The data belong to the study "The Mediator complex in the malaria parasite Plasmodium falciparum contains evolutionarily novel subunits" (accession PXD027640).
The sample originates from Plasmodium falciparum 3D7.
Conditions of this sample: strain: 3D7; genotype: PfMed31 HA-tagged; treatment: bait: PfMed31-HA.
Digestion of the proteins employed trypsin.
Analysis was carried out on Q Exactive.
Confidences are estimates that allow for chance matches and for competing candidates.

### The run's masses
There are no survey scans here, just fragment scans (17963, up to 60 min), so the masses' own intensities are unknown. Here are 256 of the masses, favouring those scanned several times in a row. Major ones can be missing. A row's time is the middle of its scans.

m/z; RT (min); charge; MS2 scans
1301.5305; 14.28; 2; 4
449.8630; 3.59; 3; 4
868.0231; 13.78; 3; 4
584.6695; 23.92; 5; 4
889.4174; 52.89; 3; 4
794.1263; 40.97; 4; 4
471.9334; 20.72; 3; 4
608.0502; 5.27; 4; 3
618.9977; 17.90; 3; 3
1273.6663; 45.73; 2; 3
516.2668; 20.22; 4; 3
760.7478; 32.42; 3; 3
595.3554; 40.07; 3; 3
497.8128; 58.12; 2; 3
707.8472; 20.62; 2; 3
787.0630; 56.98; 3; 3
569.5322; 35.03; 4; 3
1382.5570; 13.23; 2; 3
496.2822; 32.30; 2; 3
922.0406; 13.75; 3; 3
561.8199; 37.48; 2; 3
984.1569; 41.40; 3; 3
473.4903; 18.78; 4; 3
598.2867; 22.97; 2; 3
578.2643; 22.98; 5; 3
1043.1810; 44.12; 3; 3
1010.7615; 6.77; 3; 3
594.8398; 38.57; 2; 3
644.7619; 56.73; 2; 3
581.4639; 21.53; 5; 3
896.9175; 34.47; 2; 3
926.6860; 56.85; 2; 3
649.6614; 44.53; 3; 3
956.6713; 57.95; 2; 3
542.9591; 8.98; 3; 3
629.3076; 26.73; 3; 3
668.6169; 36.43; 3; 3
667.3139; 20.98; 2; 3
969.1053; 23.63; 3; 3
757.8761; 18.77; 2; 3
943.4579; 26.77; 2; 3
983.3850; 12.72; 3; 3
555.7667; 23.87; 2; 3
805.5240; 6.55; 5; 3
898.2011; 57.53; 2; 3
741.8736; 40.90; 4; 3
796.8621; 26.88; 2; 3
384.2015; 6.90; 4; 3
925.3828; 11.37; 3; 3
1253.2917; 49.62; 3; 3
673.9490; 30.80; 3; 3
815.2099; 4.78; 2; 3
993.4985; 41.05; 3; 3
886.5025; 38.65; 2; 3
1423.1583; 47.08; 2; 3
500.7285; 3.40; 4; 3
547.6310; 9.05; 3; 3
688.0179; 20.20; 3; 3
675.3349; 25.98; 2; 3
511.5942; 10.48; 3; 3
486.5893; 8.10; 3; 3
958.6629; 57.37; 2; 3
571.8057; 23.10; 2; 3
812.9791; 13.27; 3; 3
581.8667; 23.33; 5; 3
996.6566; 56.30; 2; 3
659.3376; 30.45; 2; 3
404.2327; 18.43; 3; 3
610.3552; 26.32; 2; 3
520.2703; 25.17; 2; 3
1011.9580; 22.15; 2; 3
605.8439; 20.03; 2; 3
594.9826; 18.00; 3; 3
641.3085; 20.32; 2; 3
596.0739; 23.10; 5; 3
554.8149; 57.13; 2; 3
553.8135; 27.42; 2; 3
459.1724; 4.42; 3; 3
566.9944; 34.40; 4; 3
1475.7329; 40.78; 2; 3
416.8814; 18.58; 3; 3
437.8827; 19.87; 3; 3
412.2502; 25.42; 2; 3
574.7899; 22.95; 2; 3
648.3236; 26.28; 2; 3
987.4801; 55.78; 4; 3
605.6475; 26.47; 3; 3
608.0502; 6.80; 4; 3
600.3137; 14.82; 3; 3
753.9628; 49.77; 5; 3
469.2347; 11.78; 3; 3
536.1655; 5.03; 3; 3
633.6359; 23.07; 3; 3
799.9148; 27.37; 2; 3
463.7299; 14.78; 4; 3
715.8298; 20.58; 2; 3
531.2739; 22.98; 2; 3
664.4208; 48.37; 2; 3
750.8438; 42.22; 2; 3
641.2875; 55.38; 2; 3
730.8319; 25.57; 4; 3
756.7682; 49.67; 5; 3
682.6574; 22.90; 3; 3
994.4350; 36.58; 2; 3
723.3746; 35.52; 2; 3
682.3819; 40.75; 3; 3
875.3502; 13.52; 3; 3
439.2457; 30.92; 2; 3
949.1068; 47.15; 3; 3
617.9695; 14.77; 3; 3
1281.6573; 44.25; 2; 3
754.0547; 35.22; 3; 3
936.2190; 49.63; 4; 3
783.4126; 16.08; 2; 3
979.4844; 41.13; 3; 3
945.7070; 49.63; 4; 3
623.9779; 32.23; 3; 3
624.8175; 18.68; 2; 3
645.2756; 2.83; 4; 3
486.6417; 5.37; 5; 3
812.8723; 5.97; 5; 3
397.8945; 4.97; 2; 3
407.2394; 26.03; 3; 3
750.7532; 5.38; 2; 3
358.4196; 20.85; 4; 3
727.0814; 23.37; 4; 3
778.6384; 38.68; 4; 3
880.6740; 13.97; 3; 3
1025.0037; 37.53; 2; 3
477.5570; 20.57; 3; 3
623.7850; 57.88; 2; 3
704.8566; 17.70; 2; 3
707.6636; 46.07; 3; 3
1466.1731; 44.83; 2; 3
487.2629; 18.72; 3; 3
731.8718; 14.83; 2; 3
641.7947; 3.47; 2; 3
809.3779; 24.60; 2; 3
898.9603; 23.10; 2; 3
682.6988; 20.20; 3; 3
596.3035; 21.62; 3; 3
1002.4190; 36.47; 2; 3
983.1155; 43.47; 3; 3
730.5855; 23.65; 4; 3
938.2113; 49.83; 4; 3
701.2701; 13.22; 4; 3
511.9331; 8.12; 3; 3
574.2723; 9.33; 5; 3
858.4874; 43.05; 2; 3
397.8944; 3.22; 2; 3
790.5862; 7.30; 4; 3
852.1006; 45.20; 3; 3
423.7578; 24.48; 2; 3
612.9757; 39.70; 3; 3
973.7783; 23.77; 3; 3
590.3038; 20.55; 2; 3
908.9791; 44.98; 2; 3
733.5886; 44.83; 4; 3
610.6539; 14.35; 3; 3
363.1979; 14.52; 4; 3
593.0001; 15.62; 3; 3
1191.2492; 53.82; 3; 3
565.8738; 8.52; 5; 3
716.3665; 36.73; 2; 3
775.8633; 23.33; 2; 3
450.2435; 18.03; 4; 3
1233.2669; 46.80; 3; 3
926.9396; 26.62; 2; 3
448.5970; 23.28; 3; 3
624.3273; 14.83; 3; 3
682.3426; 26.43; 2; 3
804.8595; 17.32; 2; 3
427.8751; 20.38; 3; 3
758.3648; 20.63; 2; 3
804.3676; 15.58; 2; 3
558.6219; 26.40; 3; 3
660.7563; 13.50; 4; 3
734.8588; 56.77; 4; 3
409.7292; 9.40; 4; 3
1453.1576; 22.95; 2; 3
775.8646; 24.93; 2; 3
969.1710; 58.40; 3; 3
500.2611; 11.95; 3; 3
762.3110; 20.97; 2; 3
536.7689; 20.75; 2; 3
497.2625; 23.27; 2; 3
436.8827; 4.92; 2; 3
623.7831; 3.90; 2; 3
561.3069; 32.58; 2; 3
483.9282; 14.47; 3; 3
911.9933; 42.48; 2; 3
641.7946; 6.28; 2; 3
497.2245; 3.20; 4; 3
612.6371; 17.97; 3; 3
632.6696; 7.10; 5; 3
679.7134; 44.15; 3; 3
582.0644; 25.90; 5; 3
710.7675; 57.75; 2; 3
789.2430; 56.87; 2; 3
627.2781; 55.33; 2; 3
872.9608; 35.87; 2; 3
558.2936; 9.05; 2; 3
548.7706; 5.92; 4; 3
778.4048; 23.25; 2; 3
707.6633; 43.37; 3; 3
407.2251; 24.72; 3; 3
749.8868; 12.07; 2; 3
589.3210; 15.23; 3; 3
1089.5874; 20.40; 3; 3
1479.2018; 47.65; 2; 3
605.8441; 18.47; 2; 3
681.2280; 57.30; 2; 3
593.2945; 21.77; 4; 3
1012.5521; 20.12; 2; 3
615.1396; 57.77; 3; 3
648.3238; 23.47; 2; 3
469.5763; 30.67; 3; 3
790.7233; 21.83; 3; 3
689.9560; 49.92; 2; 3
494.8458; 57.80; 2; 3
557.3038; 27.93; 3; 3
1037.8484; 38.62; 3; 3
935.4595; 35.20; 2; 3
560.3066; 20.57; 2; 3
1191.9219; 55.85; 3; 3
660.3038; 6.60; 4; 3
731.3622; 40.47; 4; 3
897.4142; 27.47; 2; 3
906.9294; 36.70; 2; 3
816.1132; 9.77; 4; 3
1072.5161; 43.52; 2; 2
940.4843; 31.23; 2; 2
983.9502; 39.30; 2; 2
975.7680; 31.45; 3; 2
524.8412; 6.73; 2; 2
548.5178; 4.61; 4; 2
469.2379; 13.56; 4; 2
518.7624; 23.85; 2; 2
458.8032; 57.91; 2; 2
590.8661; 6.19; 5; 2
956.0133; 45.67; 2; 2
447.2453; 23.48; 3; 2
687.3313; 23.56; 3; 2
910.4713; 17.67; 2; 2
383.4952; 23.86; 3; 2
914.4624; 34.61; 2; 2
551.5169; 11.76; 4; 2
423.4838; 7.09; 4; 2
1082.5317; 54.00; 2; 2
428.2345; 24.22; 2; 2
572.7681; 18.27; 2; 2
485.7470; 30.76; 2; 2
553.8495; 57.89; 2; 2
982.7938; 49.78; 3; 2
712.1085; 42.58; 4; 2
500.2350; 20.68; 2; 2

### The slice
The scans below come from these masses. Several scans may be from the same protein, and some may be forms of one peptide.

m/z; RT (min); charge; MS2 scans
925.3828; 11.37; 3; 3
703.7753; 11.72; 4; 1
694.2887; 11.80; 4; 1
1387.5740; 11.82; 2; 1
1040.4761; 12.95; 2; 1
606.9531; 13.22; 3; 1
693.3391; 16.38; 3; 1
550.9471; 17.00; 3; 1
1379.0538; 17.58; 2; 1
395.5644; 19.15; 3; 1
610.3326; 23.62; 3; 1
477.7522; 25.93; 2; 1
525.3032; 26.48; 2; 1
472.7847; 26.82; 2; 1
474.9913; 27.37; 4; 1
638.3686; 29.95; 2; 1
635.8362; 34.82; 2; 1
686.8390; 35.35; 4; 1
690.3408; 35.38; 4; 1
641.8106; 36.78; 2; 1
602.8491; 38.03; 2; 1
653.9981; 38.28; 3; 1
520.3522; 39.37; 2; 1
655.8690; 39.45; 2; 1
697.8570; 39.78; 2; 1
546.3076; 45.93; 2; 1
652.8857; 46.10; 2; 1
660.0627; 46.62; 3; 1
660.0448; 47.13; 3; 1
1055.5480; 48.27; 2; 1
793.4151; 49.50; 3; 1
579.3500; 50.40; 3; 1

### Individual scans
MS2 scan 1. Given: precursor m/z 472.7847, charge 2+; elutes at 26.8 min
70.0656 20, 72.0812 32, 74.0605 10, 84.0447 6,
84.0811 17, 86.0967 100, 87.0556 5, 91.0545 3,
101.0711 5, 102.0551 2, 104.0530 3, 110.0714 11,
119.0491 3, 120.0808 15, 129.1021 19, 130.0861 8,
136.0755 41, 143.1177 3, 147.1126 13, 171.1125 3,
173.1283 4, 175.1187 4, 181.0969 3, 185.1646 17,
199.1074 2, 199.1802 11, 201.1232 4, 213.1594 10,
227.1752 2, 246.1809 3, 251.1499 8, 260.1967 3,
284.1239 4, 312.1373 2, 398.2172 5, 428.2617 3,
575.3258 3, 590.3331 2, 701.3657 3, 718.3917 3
Matches:
1. LLQC(cam)LGLK (confidence 0.98)
Protein: Protein FAM33A (PF3D7_0307500, O97253)
Explained peaks:
84.0447  imm(Q-NH3)
84.0811  imm(K-NH3)
86.0967  imm(L/I)
101.0711  imm(Q)
129.1021  y1-H2O
130.0861  y1-NH3
147.1126  y1
199.1802  a2
227.1752  b2
260.1967  y2
590.3331  y5
701.3657  y6-NH3
718.3917  y6

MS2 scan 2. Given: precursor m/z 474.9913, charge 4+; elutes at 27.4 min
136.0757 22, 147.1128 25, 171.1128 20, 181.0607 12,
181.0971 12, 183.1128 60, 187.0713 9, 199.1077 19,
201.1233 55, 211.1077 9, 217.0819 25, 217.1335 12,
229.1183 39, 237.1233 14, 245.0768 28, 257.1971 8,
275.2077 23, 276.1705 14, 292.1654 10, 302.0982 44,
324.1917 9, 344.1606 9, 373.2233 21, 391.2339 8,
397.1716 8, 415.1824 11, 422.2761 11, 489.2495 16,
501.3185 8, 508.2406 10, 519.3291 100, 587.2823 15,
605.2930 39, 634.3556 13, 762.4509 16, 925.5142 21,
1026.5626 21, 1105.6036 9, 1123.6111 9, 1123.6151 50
Matches:
1. EVLDEGMPTYKDPFKK (confidence 0.99)
Protein: HSP40, subfamily A (PF3D7_1437900, Q8IL88)
Explained peaks:
136.0757  imm(Y)
147.1128  y1
171.1128  int. PT-CO
181.0971  int. PT-H2O
187.0713  int. EG
199.1077  int. PT
201.1233  a2
211.1077  b2-H2O
217.0819  int. DE-CO
229.1183  b2
245.0768  int. DE
257.1971  y2-H2O
275.2077  y2
276.1705  int. FK
292.1654  int. YK
302.0982  int. DEG
324.1917  b3-H2O
373.2233  int. PFK
415.1824  int. LDEG
422.2761  y3
501.3185  y4-H2O
508.2406  int. TYKD
519.3291  y4
605.2930  int. PTYKD
634.3556  y5
762.4509  y6
925.5142  y7
1026.5626  y8
1105.6036  y9-H2O
1123.6151  y9

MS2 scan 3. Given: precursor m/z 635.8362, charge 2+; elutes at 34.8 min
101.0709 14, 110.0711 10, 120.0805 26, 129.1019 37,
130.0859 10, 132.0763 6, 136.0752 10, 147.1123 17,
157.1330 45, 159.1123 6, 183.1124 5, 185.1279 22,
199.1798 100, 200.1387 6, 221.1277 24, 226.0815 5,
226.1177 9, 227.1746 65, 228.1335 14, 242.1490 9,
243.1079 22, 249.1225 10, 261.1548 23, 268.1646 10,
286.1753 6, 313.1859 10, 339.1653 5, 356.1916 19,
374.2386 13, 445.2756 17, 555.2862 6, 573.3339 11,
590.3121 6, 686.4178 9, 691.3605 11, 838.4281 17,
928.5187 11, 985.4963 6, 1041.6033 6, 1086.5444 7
Matches:
1. AITFFTSENIK (confidence 0.99)
Protein: ATP-dependent RNA helicase (PF3D7_1021500, Q8IJI8)
Explained peaks:
120.0805  imm(F)
129.1019  y1-H2O
130.0859  y1-NH3
147.1123  y1
157.1330  a2
185.1279  b2
268.1646  b3-H2O
286.1753  b3
374.2386  y3
590.3121  y5
691.3605  y6
838.4281  y7
985.4963  y8
1086.5444  y9
Further peaks fit a co-eluting peptide: LLINQIQALNK/2 at m/z 634.39, with b2 227.1746, y2 261.1548, y4 445.2756, y5 573.3339, y6 686.4178, y8 928.5187, y9 1041.6033

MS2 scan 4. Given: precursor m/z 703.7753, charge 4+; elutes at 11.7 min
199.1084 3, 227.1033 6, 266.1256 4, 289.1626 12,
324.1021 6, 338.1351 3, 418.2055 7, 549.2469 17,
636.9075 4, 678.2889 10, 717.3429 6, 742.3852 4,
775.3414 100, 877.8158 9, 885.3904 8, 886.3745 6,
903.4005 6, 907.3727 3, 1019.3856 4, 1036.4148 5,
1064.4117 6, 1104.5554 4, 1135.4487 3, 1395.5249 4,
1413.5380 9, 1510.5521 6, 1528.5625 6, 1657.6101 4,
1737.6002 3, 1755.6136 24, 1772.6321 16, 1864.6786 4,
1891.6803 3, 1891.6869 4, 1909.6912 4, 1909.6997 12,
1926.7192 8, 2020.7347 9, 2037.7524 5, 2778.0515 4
Matches:
1. QQQQQQQEAYDDEDHQPEMEGGR plus a calcium ion in place of two protons (+37.947 Da), site not determined (confidence 0.90)
Protein: HSP40, subfamily A (PF3D7_1437900, Q8IL88)
Explained peaks:
199.1084  int. PE-CO
227.1033  int. PE
266.1256  int. HQ
289.1626  y3
418.2055  y4
549.2469  y5
678.2889  y6
775.3414  y7
885.3904  y8-H2O
886.3745  y8-NH3
903.4005  y8
1019.3856  b16++
1036.4148  a8
1064.4117  b8
1135.4487  b9
1395.5249  b11-H2O
1413.5380  b11
1510.5521  b12-H2O
1528.5625  b12
1657.6101  b13
1755.6136  b14-NH3
1772.6321  b14
1891.6803  b15-H2O
1909.6912  b15
2020.7347  b16-NH3
2037.7524  b16

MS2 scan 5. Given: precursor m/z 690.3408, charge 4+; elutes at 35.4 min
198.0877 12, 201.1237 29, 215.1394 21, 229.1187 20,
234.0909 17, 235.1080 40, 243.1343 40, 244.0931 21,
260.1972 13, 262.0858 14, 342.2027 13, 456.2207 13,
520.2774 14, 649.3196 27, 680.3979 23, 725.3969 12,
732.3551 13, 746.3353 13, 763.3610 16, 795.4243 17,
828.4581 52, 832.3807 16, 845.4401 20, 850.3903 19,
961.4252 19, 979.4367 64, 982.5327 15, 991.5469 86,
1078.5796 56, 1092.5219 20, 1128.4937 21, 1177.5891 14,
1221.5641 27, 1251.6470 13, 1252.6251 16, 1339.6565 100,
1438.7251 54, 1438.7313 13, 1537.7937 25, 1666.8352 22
Matches:
1. KYDLENSELEVVSC(pam)SPVDKEYIK (confidence 0.90)
Protein: HSP40, subfamily A (PF3D7_1437900, Q8IL88)
Explained peaks:
201.1237  int. DL-CO
215.1394  int. LE-CO
229.1187  int. DL
234.0909  int. SC(pam)-CO
243.1343  int. LE
244.0931  int. EN
260.1972  y2
262.0858  int. SC(pam)
342.2027  int. LEV
520.2774  b4
649.3196  b5
680.3979  y5
732.3551  int. PVDKEY
746.3353  b6-NH3
763.3610  b6
795.4243  y6
832.3807  b7-H2O
850.3903  b7
961.4252  b8-H2O
979.4367  b8
991.5469  y8
1078.5796  y9
1092.5219  b9
1221.5641  b10
1252.6251  y10
1339.6565  y11
1438.7251  y12
1537.7937  y13
1666.8352  y14

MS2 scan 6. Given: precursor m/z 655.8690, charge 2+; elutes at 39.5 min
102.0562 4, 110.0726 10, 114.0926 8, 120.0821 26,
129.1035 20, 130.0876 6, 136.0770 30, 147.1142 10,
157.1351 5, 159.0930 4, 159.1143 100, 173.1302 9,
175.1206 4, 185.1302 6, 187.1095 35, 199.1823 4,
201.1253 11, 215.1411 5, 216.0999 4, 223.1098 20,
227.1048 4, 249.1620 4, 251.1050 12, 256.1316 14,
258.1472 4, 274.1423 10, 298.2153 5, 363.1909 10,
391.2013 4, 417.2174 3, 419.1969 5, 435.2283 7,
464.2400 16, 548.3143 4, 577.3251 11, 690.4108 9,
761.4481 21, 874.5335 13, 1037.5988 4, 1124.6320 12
Matches:
1. SVSYIALLTSEK (confidence 0.90)
Protein: ATP-dependent RNA helicase (PF3D7_1021500, Q8IJI8)
Explained peaks:
102.0562  imm(E)
129.1035  y1-H2O
130.0876  y1-NH3
136.0770  imm(Y)
147.1142  y1
157.1351  int. IA-CO
159.1143  a2
185.1302  int. IA
187.1095  b2
215.1411  int. LT
223.1098  int. SY-CO
251.1050  int. SY
256.1316  b3-H2O
258.1472  y2-H2O
274.1423  b3
298.2153  int. IAL
363.1909  y3
419.1969  b4-H2O
435.2283  int. SYIA
464.2400  y4
577.3251  y5
690.4108  y6
761.4481  y7
874.5335  y8
1037.5988  y9
1124.6320  y10

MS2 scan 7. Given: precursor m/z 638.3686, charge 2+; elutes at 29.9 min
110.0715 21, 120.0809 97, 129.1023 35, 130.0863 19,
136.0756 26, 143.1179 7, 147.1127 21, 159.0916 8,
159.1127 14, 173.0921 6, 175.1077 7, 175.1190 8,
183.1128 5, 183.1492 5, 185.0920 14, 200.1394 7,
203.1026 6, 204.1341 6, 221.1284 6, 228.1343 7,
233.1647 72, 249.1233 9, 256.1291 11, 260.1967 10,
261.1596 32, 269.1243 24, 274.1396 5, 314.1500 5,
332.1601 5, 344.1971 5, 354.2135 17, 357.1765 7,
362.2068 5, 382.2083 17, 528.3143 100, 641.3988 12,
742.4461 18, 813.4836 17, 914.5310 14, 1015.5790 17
Matches:
1. IFTTATLPGNIK (confidence 0.99)
Protein: ATP-dependent RNA helicase (PF3D7_1021500, Q8IJI8)
Explained peaks:
120.0809  imm(F)
129.1023  y1-H2O
130.0863  y1-NH3
147.1127  y1
173.0921  int. TA
175.1077  int. TT-CO
185.0920  int. TT-H2O
200.1394  int. NI-CO
203.1026  int. TT
221.1284  int. FT-CO
228.1343  int. NI
233.1647  a2
249.1233  int. FT
256.1291  int. TTA-H2O
260.1967  y2
261.1596  b2
269.1243  int. PGN
274.1396  int. TTA
344.1971  b3-H2O
362.2068  b3
382.2083  int. LPGN
528.3143  y5
641.3988  y6
742.4461  y7
813.4836  y8
914.5310  y9
1015.5790  y10

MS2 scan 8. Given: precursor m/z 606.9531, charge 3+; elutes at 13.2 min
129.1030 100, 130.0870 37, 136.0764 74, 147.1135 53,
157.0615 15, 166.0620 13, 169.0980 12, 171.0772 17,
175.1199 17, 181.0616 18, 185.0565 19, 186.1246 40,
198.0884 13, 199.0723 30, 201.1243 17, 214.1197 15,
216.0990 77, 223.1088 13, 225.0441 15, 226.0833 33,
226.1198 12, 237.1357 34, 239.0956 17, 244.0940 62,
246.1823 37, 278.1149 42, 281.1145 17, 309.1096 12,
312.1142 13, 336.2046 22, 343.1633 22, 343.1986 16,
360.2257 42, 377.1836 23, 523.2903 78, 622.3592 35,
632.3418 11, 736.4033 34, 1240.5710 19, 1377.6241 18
Matches:
1. NEVVHC(pam)DNTNVYNVK (confidence 0.70)
Protein: ATP-dependent RNA helicase DHX57, putative (PF3D7_0310500, O77360), if the peptide is right
Explained peaks:
129.1030  y1-H2O
130.0870  y1-NH3
136.0764  imm(Y)
147.1135  y1
186.1246  int. NV-CO
214.1197  int. NV
216.0990  a2
226.0833  b2-H2O
237.1357  int. VH
244.0940  b2
246.1823  y2
278.1149  int. YN
312.1142  int. HC(pam)
336.2046  int. VVH
343.1633  b3
343.1986  y3-NH3
360.2257  y3
377.1836  int. NVY
523.2903  y4
622.3592  y5
736.4033  y6
1240.5710  y10
1377.6241  y11

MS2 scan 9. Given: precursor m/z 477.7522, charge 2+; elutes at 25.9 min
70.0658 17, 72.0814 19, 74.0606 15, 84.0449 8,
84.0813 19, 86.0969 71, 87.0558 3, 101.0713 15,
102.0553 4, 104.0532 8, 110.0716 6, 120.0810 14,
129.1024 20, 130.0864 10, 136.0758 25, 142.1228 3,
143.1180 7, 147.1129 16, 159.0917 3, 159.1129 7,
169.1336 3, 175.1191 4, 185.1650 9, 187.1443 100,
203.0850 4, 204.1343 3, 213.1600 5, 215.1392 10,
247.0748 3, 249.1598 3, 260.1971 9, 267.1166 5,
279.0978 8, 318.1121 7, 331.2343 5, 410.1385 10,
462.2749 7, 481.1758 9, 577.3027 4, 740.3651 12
Matches:
1. TLYDMAIK (confidence 0.99)
Protein: Protein FAM33A (PF3D7_0307500, O97253)
Explained peaks:
74.0606  a1
84.0813  imm(K-NH3)
86.0969  imm(L/I)
104.0532  imm(M)
129.1024  y1-H2O
130.0864  y1-NH3
136.0758  imm(Y)
147.1129  y1
187.1443  a2
203.0850  int. MA
215.1392  b2
247.0748  int. DM
260.1971  y2
279.0978  int. YD
318.1121  int. DMA
331.2343  y3
410.1385  int. YDM
462.2749  y4
481.1758  int. YDMA
577.3027  y5
740.3651  y6

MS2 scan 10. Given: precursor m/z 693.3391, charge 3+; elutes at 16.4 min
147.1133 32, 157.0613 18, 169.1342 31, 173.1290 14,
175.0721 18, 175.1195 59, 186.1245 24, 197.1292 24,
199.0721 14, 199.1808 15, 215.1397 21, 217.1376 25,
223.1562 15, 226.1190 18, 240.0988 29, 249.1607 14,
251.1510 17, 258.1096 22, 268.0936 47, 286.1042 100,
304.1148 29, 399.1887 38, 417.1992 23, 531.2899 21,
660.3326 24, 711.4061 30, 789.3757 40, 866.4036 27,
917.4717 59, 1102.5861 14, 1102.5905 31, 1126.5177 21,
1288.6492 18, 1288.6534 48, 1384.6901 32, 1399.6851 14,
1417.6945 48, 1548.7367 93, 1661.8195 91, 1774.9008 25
Matches:
1. DSTLIMEGEGKKEEINER (confidence 0.99)
Protein: Heat shock protein 60 (PF3D7_1015600, Q8IJN9)
Explained peaks:
175.0721  a2
175.1195  y1
186.1245  int. GK
197.1292  int. TL-H2O
215.1397  int. TL
286.1042  b3-H2O
304.1148  b3
399.1887  b4-H2O
417.1992  b4
531.2899  y4
660.3326  y5
789.3757  y6
917.4717  y7
1102.5861  y9
1288.6492  y11
1399.6851  y12-H2O
1417.6945  y12
1548.7367  y13
1661.8195  y14
1774.9008  y15

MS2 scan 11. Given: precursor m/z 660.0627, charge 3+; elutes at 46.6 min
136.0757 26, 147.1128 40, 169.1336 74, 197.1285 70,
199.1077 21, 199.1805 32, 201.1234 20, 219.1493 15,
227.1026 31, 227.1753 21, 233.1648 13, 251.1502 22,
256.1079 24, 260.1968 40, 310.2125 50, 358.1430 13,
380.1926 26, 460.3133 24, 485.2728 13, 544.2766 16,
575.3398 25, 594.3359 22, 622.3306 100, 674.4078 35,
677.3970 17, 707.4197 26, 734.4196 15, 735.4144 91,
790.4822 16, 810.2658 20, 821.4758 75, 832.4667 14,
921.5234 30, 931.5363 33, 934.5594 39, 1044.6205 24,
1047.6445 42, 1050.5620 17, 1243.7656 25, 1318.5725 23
Matches:
1. NKEIHIPVLIFVDSIIK (confidence 0.99)
Protein: ATP-dependent RNA helicase (PF3D7_1021500, Q8IJI8)
Explained peaks:
147.1128  y1
169.1336  int. PV-CO
197.1285  int. PV
199.1805  int. LI-CO
201.1234  int. SI
227.1753  int. LI
251.1502  int. IH
260.1968  y2
310.2125  int. IPV
380.1926  int. EIH
460.3133  y4
485.2728  b4
575.3398  y5
594.3359  a5
622.3306  b5
674.4078  y6
707.4197  a6
735.4144  b6
821.4758  y7
832.4667  b7
931.5363  b8
934.5594  y8
1044.6205  b9
1047.6445  y9
1243.7656  y11

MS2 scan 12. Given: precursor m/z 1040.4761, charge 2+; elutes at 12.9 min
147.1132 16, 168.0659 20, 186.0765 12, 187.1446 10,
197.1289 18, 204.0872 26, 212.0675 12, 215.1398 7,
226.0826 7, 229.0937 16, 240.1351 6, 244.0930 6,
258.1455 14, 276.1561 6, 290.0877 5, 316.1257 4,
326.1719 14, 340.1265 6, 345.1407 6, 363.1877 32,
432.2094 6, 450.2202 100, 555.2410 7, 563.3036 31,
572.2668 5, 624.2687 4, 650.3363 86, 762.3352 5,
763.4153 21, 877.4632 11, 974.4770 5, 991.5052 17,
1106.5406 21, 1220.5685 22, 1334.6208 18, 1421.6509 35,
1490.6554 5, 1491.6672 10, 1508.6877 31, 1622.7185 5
Matches:
1. LTENNSSNNDNNLSISSEK (confidence 0.99)
Protein: Kelch protein K10 (PF3D7_1022600, Q8IJH9)
Explained peaks:
147.1132  y1
187.1446  a2
197.1289  b2-H2O
215.1398  b2
226.0826  int. EN-H2O
229.0937  int. NN
244.0930  int. EN
258.1455  y2-H2O
276.1561  y2
316.1257  int. NNS
326.1719  b3-H2O
345.1407  int. TEN
363.1877  y3
432.2094  y4-H2O
450.2202  y4
555.2410  b5-NH3
563.3036  y5
572.2668  b5
650.3363  y6
763.4153  y7
877.4632  y8
974.4770  y9-NH3
991.5052  y9
1106.5406  y10
1220.5685  y11
1334.6208  y12
1421.6509  y13
1490.6554  y14-H2O
1491.6672  y14-NH3
1508.6877  y14
1622.7185  y15

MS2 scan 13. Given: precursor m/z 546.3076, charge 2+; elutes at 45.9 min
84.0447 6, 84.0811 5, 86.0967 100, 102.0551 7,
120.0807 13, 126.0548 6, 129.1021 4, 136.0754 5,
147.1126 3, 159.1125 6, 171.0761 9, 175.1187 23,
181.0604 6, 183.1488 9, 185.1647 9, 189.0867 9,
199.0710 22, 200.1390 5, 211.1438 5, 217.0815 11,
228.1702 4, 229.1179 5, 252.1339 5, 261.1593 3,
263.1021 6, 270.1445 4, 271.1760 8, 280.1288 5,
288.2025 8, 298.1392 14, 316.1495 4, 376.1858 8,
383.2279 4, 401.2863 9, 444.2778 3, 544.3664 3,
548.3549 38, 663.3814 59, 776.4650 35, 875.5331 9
Matches:
1. ESVIDFILR (confidence 0.99)
Protein: ATP-dependent RNA helicase DHX57, putative (PF3D7_0310500, O77360)
Explained peaks:
84.0447  imm(E-H2O)
86.0967  imm(L/I)
102.0551  a1
120.0807  imm(F)
175.1187  y1
189.0867  a2
199.0710  b2-H2O
217.0815  b2
229.1179  int. ID
261.1593  int. FI
263.1021  int. DF
271.1760  y2-NH3
288.2025  y2
298.1392  b3-H2O
316.1495  b3
376.1858  int. IDF
401.2863  y3
548.3549  y4
663.3814  y5
776.4650  y6
875.5331  y7

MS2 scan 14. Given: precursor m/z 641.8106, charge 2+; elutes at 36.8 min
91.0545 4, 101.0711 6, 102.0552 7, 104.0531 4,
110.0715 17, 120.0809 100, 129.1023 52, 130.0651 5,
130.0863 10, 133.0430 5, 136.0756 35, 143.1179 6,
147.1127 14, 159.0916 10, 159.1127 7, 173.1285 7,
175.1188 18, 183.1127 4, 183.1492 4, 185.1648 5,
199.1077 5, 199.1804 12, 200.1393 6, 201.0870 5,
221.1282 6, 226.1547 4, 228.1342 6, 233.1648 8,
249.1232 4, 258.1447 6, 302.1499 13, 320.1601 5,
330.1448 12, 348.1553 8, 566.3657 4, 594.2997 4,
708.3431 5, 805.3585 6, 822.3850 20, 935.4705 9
Matches:
1. (ac)-GTFINNTGNFR (confidence 0.99)
Protein: Zinc finger protein, putative (PF3D7_0315800, O97273)
Explained peaks:
120.0809  imm(F)
175.1188  y1
200.1393  int. IN-CO
201.0870  b2
221.1282  int. TF-CO
228.1342  int. IN
249.1232  int. TF
320.1601  a3
330.1448  b3-H2O
348.1553  b3
594.2997  y5
708.3431  y6
805.3585  y7-NH3
822.3850  y7
935.4705  y8

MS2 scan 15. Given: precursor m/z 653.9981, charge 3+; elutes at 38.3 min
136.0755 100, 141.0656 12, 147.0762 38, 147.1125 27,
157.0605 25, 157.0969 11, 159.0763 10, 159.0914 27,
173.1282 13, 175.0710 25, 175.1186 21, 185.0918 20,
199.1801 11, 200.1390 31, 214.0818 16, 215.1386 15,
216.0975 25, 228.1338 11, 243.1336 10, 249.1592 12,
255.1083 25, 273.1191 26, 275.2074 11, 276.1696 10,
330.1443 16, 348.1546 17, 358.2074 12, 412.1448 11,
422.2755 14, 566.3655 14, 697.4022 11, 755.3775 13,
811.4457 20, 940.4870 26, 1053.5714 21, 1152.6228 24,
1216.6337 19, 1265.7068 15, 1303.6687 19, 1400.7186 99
Matches:
1. SSGTNIPSYLENFQFKK (confidence 0.99)
Protein: ATP-dependent RNA helicase (PF3D7_1021500, Q8IJI8)
Explained peaks:
136.0755  imm(Y)
141.0656  int. GT-H2O
147.0762  a2
147.1125  y1
157.0605  b2-H2O
157.0969  int. PS-CO
159.0763  int. GT
175.0710  b2
185.0918  int. PS
200.1390  int. NI-CO
214.0818  b3-H2O
215.1386  int. LE-CO
216.0975  int. TN
228.1338  int. NI
243.1336  int. LE
255.1083  int. GTN-H2O
273.1191  int. GTN
275.2074  y2
276.1696  int. FK
330.1443  int. PSY-H2O
348.1546  int. PSY
422.2755  y3
697.4022  y5
811.4457  y6
940.4870  y7
1053.5714  y8
1216.6337  y9
1303.6687  y10
1400.7186  y11

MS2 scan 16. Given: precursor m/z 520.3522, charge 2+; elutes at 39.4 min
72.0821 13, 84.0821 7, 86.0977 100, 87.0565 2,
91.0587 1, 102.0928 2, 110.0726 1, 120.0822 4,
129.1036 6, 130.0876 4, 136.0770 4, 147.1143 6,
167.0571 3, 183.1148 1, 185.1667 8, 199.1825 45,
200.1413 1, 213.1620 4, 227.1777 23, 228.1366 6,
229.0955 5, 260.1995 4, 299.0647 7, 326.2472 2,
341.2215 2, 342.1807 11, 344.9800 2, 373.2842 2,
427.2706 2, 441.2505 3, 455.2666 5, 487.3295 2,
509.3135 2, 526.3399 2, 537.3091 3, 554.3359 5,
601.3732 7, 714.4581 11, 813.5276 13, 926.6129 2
Matches:
1. LLVLNNLIK (confidence 0.90)
Protein: ATP-dependent RNA helicase (PF3D7_1021500, Q8IJI8)
Explained peaks:
72.0821  imm(V)
84.0821  imm(K-NH3)
86.0977  imm(L/I)
87.0565  imm(N)
129.1036  y1-H2O
130.0876  y1-NH3
147.1143  y1
185.1667  int. LV-CO
199.1825  a2
200.1413  int. LN-CO
213.1620  int. LV
227.1777  b2
228.1366  int. LN
229.0955  int. NN
260.1995  y2
326.2472  b3
341.2215  int. NLI
342.1807  int. LNN
373.2842  y3
441.2505  int. VLNN
455.2666  int. LNNL
487.3295  y4
601.3732  y5
714.4581  y6
813.5276  y7
926.6129  y8

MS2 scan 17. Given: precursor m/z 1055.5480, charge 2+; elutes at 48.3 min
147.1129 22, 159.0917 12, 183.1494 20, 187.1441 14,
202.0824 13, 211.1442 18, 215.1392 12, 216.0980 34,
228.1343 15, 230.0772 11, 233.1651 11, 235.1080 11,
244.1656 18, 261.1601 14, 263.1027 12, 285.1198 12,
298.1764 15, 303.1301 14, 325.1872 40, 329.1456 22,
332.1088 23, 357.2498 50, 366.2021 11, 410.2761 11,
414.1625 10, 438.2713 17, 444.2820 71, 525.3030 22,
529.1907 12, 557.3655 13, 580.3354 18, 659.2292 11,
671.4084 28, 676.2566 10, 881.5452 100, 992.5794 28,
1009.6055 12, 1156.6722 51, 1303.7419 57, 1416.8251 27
Matches:
1. TNSEDFLFFQPINISPIK (confidence 0.99)
Protein: ATP-dependent RNA helicase DHX57, putative (PF3D7_0310500, O77360)
Explained peaks:
147.1129  y1
183.1494  int. PI-CO
202.0824  int. NS
211.1442  int. PI
216.0980  b2
228.1343  int. IN
233.1651  int. FL-CO
235.1080  int. DF-CO
261.1601  int. FL
263.1027  int. DF
285.1198  b3-H2O
298.1764  int. ISP
303.1301  b3
325.1872  int. PIN
332.1088  int. SED
357.2498  y3
414.1625  b4-H2O
438.2713  int. PINI
444.2820  y4
525.3030  int. PINIS
529.1907  b5-H2O
557.3655  y5
671.4084  y6
676.2566  b6-H2O
881.5452  y8
992.5794  y9-NH3
1009.6055  y9
1156.6722  y10
1303.7419  y11
1416.8251  y12

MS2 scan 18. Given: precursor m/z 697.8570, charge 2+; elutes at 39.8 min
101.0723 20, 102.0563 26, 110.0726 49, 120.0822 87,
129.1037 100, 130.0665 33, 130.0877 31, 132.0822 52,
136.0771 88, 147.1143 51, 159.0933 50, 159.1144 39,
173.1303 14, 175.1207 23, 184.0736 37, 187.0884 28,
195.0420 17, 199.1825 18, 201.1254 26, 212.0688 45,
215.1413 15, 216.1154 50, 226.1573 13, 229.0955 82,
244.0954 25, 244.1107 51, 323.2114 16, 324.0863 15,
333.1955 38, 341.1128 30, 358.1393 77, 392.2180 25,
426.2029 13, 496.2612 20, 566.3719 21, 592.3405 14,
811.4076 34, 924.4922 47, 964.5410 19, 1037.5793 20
Matches:
1. NNEIILSDYWK (confidence 0.90)
Protein: Kelch protein K10 (PF3D7_1022600, Q8IJH9)
Explained peaks:
102.0563  imm(E)
129.1037  y1-H2O
130.0877  y1-NH3
136.0771  imm(Y)
147.1143  y1
159.0933  imm(W)
173.1303  int. LS-CO
201.1254  int. LS
212.0688  b2-NH3
229.0955  b2
244.0954  int. NE
333.1955  y2
341.1128  b3-NH3
358.1393  b3
496.2612  y3
811.4076  y6
924.4922  y7
1037.5793  y8

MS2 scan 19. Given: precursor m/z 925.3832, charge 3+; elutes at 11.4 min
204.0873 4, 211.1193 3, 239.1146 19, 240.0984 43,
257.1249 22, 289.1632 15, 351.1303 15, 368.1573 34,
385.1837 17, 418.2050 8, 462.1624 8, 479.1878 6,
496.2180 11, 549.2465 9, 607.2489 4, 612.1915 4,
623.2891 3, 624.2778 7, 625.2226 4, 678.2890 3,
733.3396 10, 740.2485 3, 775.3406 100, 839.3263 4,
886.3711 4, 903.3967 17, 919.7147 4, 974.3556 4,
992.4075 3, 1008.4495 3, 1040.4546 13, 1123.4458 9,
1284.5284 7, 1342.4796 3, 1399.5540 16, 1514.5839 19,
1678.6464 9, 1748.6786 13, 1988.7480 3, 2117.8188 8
Compared with scan 4, this peptide measures about 37.94 Da lighter. Recurring here: scan 4's y3, y4, y5, y6, y7 and y8.
Matches:
1. QQQQQQQEAYDDEDHQPEMEGGR (confidence 0.99)
Protein: HSP40, subfamily A (PF3D7_1437900, Q8IL88)
Explained peaks:
239.1146  b2-H2O
240.0984  b2-NH3
257.1249  b2
289.1632  y3
368.1573  b3-NH3
385.1837  b3
418.2050  y4
496.2180  b4-NH3
549.2465  y5
623.2891  b5-H2O
624.2778  b5-NH3
678.2890  y6
775.3406  y7
839.3263  y14++
886.3711  y8-NH3
903.3967  y8
919.7147  precursor-NH3+++
1008.4495  b8-H2O
1040.4546  y9
1284.5284  y11
1399.5540  y12
1514.5839  y13
1748.6786  y15
1988.7480  y17-NH3

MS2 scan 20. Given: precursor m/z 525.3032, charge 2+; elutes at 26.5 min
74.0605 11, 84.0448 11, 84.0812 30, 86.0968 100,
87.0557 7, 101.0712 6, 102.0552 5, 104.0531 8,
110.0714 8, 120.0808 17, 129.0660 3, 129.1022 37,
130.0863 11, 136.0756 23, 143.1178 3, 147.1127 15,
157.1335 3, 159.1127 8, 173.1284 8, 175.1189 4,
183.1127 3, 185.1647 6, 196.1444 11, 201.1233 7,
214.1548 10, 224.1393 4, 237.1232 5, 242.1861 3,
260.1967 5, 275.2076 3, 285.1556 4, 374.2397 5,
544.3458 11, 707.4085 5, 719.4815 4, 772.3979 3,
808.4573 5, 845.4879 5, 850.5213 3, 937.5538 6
Matches:
1. QLTYGLNLK (confidence 0.99)
Protein: ATP-dependent RNA helicase (PF3D7_1021500, Q8IJI8)
Explained peaks:
74.0605  imm(T)
84.0448  imm(Q-NH3)
84.0812  imm(K-NH3)
86.0968  imm(L/I)
87.0557  imm(N)
101.0712  a1
129.1022  y1-H2O
130.0863  y1-NH3
136.0756  imm(Y)
147.1127  y1
214.1548  a2
224.1393  b2-H2O
242.1861  y2-H2O
260.1967  y2
285.1556  int. GLN
374.2397  y3
544.3458  y5
707.4085  y6
772.3979  b7-H2O
808.4573  y7

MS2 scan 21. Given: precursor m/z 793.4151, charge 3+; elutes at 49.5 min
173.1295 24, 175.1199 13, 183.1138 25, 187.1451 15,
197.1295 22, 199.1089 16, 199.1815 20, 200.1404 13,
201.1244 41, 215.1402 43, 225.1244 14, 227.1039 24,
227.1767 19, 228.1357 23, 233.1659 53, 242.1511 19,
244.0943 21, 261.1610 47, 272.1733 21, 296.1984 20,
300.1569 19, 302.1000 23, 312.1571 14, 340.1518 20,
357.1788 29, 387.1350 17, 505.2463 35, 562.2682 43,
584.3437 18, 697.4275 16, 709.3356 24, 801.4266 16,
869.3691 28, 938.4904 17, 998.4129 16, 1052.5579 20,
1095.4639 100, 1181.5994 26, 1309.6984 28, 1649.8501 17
Matches:
1. ELDEGLALDIKENLNEFFLR (confidence 0.60)
Protein: Kelch protein K10 (PF3D7_1022600, Q8IJH9), if the peptide is right
Explained peaks:
175.1199  y1
215.1402  a2
225.1244  b2-H2O
340.1518  b3-H2O
1052.5579  y8
1181.5994  y9
1309.6984  y10
1649.8501  b15-H2O
Further peaks fit a co-eluting peptide: LFVTEGTLEYLLLDKINIPEC(cam)FGPC(cam)TK/4 at m/z 793.41, with b2 261.1610, y4 505.2463, y5 562.2682, y6 709.3356, y7 869.3691, y8 998.4129, y9 1095.4639

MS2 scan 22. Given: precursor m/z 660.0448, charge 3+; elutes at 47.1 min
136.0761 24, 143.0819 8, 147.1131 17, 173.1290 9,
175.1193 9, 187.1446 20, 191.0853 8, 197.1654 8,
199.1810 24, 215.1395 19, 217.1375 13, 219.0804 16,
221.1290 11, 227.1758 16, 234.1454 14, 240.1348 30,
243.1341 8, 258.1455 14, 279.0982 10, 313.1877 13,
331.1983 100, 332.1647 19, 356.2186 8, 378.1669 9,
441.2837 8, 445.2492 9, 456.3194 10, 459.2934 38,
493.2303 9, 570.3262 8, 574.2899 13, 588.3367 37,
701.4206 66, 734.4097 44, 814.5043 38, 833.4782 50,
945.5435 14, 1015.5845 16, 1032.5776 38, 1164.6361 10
Matches:
1. KLTIYDVLSMIIEKPSK (confidence 0.99)
Protein: ATP-dependent RNA helicase DHX57, putative (PF3D7_0310500, O77360)
Explained peaks:
136.0761  imm(Y)
147.1131  y1
187.1446  int. LT-CO
191.0853  int. SM-CO
199.1810  int. II-CO
215.1395  int. LT
219.0804  int. SM
227.1758  int. II
234.1454  y2
240.1348  int. EK-H2O
243.1341  int. IE
258.1455  int. EK
279.0982  int. YD
313.1877  y3-H2O
331.1983  y3
332.1647  int. LSM
356.2186  int. IIE
378.1669  int. YDV
441.2837  y4-H2O
445.2492  int. LSMI
456.3194  b4
459.2934  y4
493.2303  int. TIYD
570.3262  y5-H2O
588.3367  y5
701.4206  y6
734.4097  b6
814.5043  y7
833.4782  b7
945.5435  y8
1015.5845  b9-H2O
1032.5776  y9
1164.6361  b10

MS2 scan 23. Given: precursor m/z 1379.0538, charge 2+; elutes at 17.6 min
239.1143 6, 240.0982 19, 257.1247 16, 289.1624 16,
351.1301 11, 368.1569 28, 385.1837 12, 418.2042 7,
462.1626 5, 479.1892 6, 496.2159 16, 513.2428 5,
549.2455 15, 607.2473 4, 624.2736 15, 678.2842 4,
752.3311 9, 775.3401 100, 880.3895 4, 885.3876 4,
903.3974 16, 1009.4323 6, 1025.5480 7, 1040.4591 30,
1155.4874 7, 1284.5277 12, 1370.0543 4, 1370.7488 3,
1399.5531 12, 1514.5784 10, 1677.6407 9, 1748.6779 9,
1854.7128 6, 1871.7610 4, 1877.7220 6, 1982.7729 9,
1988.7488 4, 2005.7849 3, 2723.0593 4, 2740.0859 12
Relative to scan 19, the neutral mass is about 17.03 Da lighter. The peaks in common include that scan's y6, y7, y8, y9, y11, y12, y13 and y15. Moved by the same mass: that scan's b3 to 368.1569.
Matches:
1. (pyro)-QQQQQQQEAYDDEDHQPEMEGGR (confidence 0.99)
Protein: HSP40, subfamily A (PF3D7_1437900, Q8IL88)
Explained peaks:
240.0982  b2
257.1247  int. QQ
289.1624  y3
351.1301  b3-NH3
368.1569  b3
385.1837  int. QQQ
418.2042  y4
479.1892  b4-NH3
496.2159  b4
513.2428  int. QQQQ
549.2455  y5
607.2473  b5-NH3
624.2736  b5
678.2842  y6
752.3311  b6
775.3401  y7
880.3895  b7
885.3876  y8-H2O
903.3974  y8
1009.4323  b8
1040.4591  y9
1155.4874  y10
1284.5277  y11
1370.0543  precursor-H2O++
1399.5531  y12
1514.5784  y13
1677.6407  y14
1748.6779  y15
1854.7128  b15
1877.7220  y16
1982.7729  b16
1988.7488  y17-NH3
2005.7849  y17

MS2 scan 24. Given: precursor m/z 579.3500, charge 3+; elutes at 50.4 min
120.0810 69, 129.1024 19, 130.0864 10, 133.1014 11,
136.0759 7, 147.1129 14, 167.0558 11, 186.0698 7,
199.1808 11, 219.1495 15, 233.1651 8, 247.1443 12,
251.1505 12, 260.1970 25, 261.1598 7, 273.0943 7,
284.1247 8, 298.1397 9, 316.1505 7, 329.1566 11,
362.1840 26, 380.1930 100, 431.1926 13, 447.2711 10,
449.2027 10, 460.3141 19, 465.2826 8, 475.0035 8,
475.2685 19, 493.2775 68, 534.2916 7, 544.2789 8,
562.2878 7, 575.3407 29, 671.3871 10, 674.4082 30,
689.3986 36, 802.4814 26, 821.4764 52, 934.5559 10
Relative to scan 11, this peptide measures about 242.14 Da lighter. Recurring here: scan 11's y1, y2, y4, y5, y6, y7 and y8. Moved by the same mass: scan 11's b5 to 380.1930 (b3 here), b6 to 493.2775 (b4 here), b8 to 689.3986 (b6 here), b9 to 802.4814 (b7 here).
Matches:
1. EIHIPVLIFVDSIIK (confidence 0.99)
Protein: ATP-dependent RNA helicase (PF3D7_1021500, Q8IJI8)
Explained peaks:
120.0810  imm(F)
129.1024  y1-H2O
130.0864  y1-NH3
147.1129  y1
233.1651  int. IF-CO
247.1443  b4++
251.1505  int. IH
260.1970  y2
261.1598  int. IF
298.1397  int. DSI-H2O
316.1505  int. DSI
362.1840  b3-H2O
380.1930  b3
447.2711  int. HIPV
449.2027  int. FVDS
460.3141  y4
465.2826  a4
475.2685  b4-H2O
493.2775  b4
575.3407  y5
671.3871  b6-H2O
674.4082  y6
689.3986  b6
802.4814  b7
821.4764  y7
934.5559  y8

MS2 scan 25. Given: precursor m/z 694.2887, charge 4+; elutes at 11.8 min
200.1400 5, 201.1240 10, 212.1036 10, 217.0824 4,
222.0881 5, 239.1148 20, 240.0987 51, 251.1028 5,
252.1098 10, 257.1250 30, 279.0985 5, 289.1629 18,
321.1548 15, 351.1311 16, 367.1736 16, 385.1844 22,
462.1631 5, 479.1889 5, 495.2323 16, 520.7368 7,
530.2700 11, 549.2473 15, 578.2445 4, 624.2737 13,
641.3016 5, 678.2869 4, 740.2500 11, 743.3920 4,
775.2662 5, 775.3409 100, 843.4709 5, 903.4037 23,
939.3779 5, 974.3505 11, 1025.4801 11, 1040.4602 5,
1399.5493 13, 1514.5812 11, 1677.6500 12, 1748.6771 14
The same neutral mass as scan 19, at another charge and at about the same time. The peaks in common include scan 19's y5, y6, y7, y8, y9, y12, y13 and y15.
Matches:
1. QQQQQQQEAYDDEDHQPEMEGGR (confidence 0.99)
Protein: HSP40, subfamily A (PF3D7_1437900, Q8IL88)
Explained peaks:
239.1148  b2-H2O
240.0987  b2-NH3
251.1028  int. YD-CO
257.1250  b2
279.0985  int. YD
289.1629  y3
367.1736  b3-H2O
385.1844  b3
495.2323  b4-H2O
520.7368  y9++
549.2473  y5
578.2445  y10++
624.2737  b5-NH3
641.3016  b5
678.2869  y6
775.3409  y7
903.4037  y8
939.3779  y16++
1040.4602  y9
1399.5493  y12
1514.5812  y13
1677.6500  y14
1748.6771  y15

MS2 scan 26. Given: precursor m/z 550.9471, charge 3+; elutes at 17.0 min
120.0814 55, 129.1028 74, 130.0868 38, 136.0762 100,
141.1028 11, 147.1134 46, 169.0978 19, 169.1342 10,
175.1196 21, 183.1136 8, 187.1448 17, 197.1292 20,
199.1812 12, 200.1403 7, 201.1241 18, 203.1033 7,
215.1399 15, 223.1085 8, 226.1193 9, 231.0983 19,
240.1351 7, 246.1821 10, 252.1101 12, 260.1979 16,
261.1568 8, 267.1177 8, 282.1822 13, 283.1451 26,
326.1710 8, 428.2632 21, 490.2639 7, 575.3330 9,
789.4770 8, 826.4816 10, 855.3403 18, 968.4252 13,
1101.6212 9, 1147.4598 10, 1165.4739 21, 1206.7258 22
Matches:
1. YFHNYHSSEILLK (confidence 0.90)
Protein: Protein FAM33A (PF3D7_0307500, O97253)
Explained peaks:
120.0814  imm(F)
129.1028  y1-H2O
130.0868  y1-NH3
136.0762  imm(Y)
147.1134  y1
187.1448  y3++
252.1101  int. HN
260.1979  y2
283.1451  a2
789.4770  y7
1147.4598  b9-H2O
1165.4739  b9

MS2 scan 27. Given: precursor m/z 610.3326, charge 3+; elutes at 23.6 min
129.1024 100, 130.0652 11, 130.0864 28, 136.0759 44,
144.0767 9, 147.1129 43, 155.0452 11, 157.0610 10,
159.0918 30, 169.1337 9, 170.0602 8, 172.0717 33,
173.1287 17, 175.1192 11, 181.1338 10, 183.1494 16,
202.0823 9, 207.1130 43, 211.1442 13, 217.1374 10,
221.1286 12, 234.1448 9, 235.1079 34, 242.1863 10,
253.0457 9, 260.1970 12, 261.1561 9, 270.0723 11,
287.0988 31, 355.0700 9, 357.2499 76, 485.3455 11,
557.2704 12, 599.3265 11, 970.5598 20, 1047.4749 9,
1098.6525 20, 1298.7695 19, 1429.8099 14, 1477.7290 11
Matches:
1. NGDLMSLKEENLKPLK (confidence 0.99)
Protein: ATP-dependent RNA helicase (PF3D7_1021500, Q8IJI8)
Explained peaks:
129.1024  y1-H2O
130.0864  y1-NH3
144.0767  a2
147.1129  y1
155.0452  b2-NH3
172.0717  b2
183.1494  int. PL-CO
211.1442  int. PL
242.1863  y2-H2O
260.1970  y2
270.0723  b3-NH3
287.0988  b3
357.2499  y3
485.3455  y4
970.5598  y8
1098.6525  y9
1298.7695  y11
1429.8099  y12

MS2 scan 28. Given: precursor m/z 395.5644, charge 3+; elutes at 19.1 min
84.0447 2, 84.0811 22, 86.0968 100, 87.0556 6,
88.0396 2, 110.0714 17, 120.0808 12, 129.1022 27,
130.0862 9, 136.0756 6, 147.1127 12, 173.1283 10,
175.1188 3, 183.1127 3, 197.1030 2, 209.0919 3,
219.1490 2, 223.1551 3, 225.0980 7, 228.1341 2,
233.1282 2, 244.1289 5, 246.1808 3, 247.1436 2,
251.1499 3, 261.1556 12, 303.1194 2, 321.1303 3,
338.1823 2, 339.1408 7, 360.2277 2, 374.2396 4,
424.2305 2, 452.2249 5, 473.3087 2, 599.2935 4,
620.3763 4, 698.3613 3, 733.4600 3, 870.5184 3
Matches:
1. INSHIFVLNK (confidence 0.99)
Protein: Kelch protein K10 (PF3D7_1022600, Q8IJH9)
Explained peaks:
84.0811  imm(K-NH3)
86.0968  imm(L/I)
87.0556  imm(N)
110.0714  imm(H)
120.0808  imm(F)
129.1022  y1-H2O
130.0862  y1-NH3
147.1127  y1
197.1030  int. SH-CO
219.1490  int. FV-CO
223.1551  int. HI-CO
225.0980  int. SH
228.1341  b2
244.1289  y2-NH3
247.1436  int. FV
251.1499  int. HI
261.1556  y2
321.1303  int. NSH-H2O
338.1823  int. SHI
339.1408  int. NSH
360.2277  int. IFV
374.2396  y3
424.2305  a4
452.2249  b4
473.3087  y4
620.3763  y5
733.4600  y6
870.5184  y7

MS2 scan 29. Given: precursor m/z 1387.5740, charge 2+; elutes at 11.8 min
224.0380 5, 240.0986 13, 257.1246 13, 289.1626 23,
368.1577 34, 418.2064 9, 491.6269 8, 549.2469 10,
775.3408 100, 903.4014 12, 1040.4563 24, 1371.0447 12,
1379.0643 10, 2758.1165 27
Same neutral mass as scan 19, at another charge and at about the same time. The peaks in common include that scan's b2, y3, y4, y5, y7, y8 and y9.
Matches:
1. QQQQQQQEAYDDEDHQPEMEGGR (confidence 0.90)
Protein: HSP40, subfamily A (PF3D7_1437900, Q8IL88)
Explained peaks:
240.0986  b2-NH3
257.1246  b2
289.1626  y3
368.1577  b3-NH3
418.2064  y4
549.2469  y5
775.3408  y7
903.4014  y8
1040.4563  y9
1379.0643  precursor-NH3++

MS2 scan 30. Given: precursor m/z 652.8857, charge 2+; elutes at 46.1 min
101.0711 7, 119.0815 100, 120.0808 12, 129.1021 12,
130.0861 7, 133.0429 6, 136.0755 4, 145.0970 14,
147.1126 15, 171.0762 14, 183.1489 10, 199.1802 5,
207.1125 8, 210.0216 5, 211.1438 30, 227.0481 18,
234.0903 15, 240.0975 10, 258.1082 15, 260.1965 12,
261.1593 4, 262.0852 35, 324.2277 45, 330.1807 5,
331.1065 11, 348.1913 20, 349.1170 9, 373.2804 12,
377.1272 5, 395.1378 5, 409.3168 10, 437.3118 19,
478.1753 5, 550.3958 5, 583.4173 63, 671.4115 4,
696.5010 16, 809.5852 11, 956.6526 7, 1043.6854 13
Matches:
1. TC(cam)SFLIPLLIK (confidence 0.99)
Protein: ATP-dependent RNA helicase (PF3D7_1021500, Q8IJI8)
Explained peaks:
120.0808  imm(F)
129.1021  y1-H2O
130.0861  y1-NH3
133.0429  imm(C(cam))
147.1126  y1
234.0903  a2
260.1965  y2
262.0852  b2
324.2277  int. LIP
330.1807  int. SFL-H2O
331.1065  b3-H2O
348.1913  int. SFL
349.1170  b3
373.2804  y3
377.1272  int. C(cam)SF-H2O
395.1378  int. C(cam)SF
437.3118  int. LIPL
478.1753  b4-H2O
583.4173  y5
696.5010  y6
809.5852  y7
956.6526  y8
1043.6854  y9

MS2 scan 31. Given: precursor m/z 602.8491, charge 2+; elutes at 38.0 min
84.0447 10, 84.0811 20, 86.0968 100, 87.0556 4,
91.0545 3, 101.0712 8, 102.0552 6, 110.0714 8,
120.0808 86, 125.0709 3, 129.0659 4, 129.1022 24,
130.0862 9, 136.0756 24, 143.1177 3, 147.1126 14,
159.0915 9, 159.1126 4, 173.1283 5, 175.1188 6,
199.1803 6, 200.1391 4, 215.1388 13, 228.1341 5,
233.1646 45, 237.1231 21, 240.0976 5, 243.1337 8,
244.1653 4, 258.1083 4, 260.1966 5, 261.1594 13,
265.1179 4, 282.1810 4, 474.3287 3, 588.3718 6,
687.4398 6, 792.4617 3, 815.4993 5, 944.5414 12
Matches:
1. FLEQVNTLLK (confidence 0.99)
Protein: ATP-dependent RNA helicase (PF3D7_1021500, Q8IJI8)
Explained peaks:
84.0447  imm(E-H2O)
84.0811  imm(K-NH3)
86.0968  imm(L/I)
87.0556  imm(N)
101.0712  imm(Q)
102.0552  imm(E)
120.0808  imm(F)
129.1022  y1-H2O
130.0862  y1-NH3
147.1126  y1
200.1391  int. QV-CO
215.1388  int. TL
228.1341  int. QV
233.1646  a2
240.0976  int. EQ-H2O
243.1337  int. LE
258.1083  int. EQ
260.1966  y2
261.1594  b2
474.3287  y4
588.3718  y5
687.4398  y6
815.4993  y7
944.5414  y8

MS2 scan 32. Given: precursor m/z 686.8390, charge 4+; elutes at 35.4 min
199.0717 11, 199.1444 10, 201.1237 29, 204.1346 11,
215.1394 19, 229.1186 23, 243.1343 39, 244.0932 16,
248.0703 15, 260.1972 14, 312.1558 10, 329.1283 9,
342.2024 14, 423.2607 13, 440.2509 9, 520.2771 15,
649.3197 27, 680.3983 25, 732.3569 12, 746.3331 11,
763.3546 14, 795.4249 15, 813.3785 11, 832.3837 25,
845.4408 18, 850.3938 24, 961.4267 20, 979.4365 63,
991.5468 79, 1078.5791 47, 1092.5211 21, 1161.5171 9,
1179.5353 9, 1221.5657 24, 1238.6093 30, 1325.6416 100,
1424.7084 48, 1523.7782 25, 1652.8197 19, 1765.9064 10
Against scan 5, this peptide measures about 14.01 Da lighter. Shared peaks include that scan's b8, b9, b10, y2, y5, y6, y8 and y9. Moved by the same mass: that scan's y10 to 1238.6093, y11 to 1325.6416, y12 to 1424.7084, y13 to 1523.7782, y14 to 1652.8197.
Matches:
1. KYDLENSELEVVSC(cam)SPVDKEYIK (confidence 0.99)
Protein: HSP40, subfamily A (PF3D7_1437900, Q8IL88)
Explained peaks:
199.1444  int. VV
201.1237  int. DL-CO
215.1394  int. LE-CO
229.1186  int. DL
243.1343  int. LE
244.0932  int. EN
248.0703  int. SC(cam)
260.1972  y2
312.1558  int. PVD
342.2024  int. LEV
423.2607  y3
440.2509  int. PVDK
520.2771  b4
649.3197  b5
680.3983  y5
732.3569  int. PVDKEY
746.3331  b6-NH3
795.4249  y6
832.3837  b7-H2O
850.3938  b7
961.4267  b8-H2O
979.4365  b8
991.5468  y8
1078.5791  y9
1092.5211  b9
1221.5657  b10
1238.6093  y10
1325.6416  y11
1424.7084  y12
1523.7782  y13
1652.8197  y14
1765.9064  y15

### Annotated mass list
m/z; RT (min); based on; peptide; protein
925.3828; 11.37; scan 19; QQQQQQQEAYDDEDHQPEMEGGR; HSP40, subfamily A (Q8IL88)
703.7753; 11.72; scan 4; QQQQQQQEAYDDEDHQPEMEGGR, carrying a calcium ion in place of two protons (+37.947 Da) at an undetermined site; HSP40, subfamily A (Q8IL88)
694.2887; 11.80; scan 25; QQQQQQQEAYDDEDHQPEMEGGR; HSP40, subfamily A (Q8IL88)
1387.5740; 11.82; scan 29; QQQQQQQEAYDDEDHQPEMEGGR; HSP40, subfamily A (Q8IL88)
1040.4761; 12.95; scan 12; LTENNSSNNDNNLSISSEK; Kelch protein K10 (Q8IJH9)
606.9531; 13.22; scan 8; NEVVHC(pam)DNTNVYNVK (uncertain); ATP-dependent RNA helicase DHX57, putative (O77360), if the peptide is right
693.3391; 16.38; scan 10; DSTLIMEGEGKKEEINER; Heat shock protein 60 (Q8IJN9)
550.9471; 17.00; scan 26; YFHNYHSSEILLK; Protein FAM33A (O97253)
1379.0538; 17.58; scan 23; (pyro)-QQQQQQQEAYDDEDHQPEMEGGR; HSP40, subfamily A (Q8IL88)
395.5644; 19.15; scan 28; INSHIFVLNK; Kelch protein K10 (Q8IJH9)
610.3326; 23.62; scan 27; NGDLMSLKEENLKPLK; ATP-dependent RNA helicase (Q8IJI8)
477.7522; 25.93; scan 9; TLYDMAIK; Protein FAM33A (O97253)
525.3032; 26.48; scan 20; QLTYGLNLK; ATP-dependent RNA helicase (Q8IJI8)
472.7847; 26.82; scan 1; LLQC(cam)LGLK; Protein FAM33A (O97253)
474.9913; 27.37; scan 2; EVLDEGMPTYKDPFKK; HSP40, subfamily A (Q8IL88)
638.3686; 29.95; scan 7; IFTTATLPGNIK; ATP-dependent RNA helicase (Q8IJI8)
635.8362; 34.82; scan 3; AITFFTSENIK; ATP-dependent RNA helicase (Q8IJI8)
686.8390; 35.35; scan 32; KYDLENSELEVVSC(cam)SPVDKEYIK; HSP40, subfamily A (Q8IL88)
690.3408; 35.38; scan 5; KYDLENSELEVVSC(pam)SPVDKEYIK; HSP40, subfamily A (Q8IL88)
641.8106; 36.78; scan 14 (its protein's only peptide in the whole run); (ac)-GTFINNTGNFR; Zinc finger protein, putative (O97273) (rests on one peptide)
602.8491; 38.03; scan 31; FLEQVNTLLK; ATP-dependent RNA helicase (Q8IJI8)
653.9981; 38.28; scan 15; SSGTNIPSYLENFQFKK; ATP-dependent RNA helicase (Q8IJI8)
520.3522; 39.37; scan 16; LLVLNNLIK; ATP-dependent RNA helicase (Q8IJI8)
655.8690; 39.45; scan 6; SVSYIALLTSEK; ATP-dependent RNA helicase (Q8IJI8)
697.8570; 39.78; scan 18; NNEIILSDYWK; Kelch protein K10 (Q8IJH9)
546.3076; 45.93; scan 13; ESVIDFILR; ATP-dependent RNA helicase DHX57, putative (O77360)
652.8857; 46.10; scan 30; TC(cam)SFLIPLLIK; ATP-dependent RNA helicase (Q8IJI8)
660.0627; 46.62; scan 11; NKEIHIPVLIFVDSIIK; ATP-dependent RNA helicase (Q8IJI8)
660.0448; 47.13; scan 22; KLTIYDVLSMIIEKPSK; ATP-dependent RNA helicase DHX57, putative (O77360)
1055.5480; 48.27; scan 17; TNSEDFLFFQPINISPIK; ATP-dependent RNA helicase DHX57, putative (O77360)
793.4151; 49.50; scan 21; ELDEGLALDIKENLNEFFLR (uncertain); Kelch protein K10 (Q8IJH9), if the peptide is right
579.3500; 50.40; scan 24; EIHIPVLIFVDSIIK; ATP-dependent RNA helicase (Q8IJI8)

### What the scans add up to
- Scans 1, 9 and 26: 3 peptides of Protein FAM33A (PF3D7_0307500, O97253). These scans cover residues 98-110, 315-322 and 370-377 of its 389 residues.
- Scans 2, 4, 5, 19, 23, 25, 29 and 32: 3 peptides of HSP40, subfamily A (PF3D7_1437900, Q8IL88). These scans cover residues 316-331, 368-390 and 396-418 of its 424 residues.
- Scans 3, 6, 7, 11, 15, 16, 20, 24, 27, 30 and 31: 11 peptides of ATP-dependent RNA helicase (PF3D7_1021500, Q8IJI8). These scans cover residues 6-14, 19-34, 233-243, 399-408, 418-429, 469-494, 505-516, 583-593 and 604-620 of its 680 residues.
- Scans 12, 18 and 28: 3 peptides of Kelch protein K10 (PF3D7_1022600, Q8IJH9). These scans cover residues 249-267, 710-719 and 732-742 of its 891 residues. Scan 21 may belong here too.
- Scans 13, 17 and 22: 3 peptides of ATP-dependent RNA helicase DHX57, putative (PF3D7_0310500, O77360). These scans cover residues 760-768, 1095-1111 and 2224-2241 of its 2269 residues. Scan 8 may belong here too.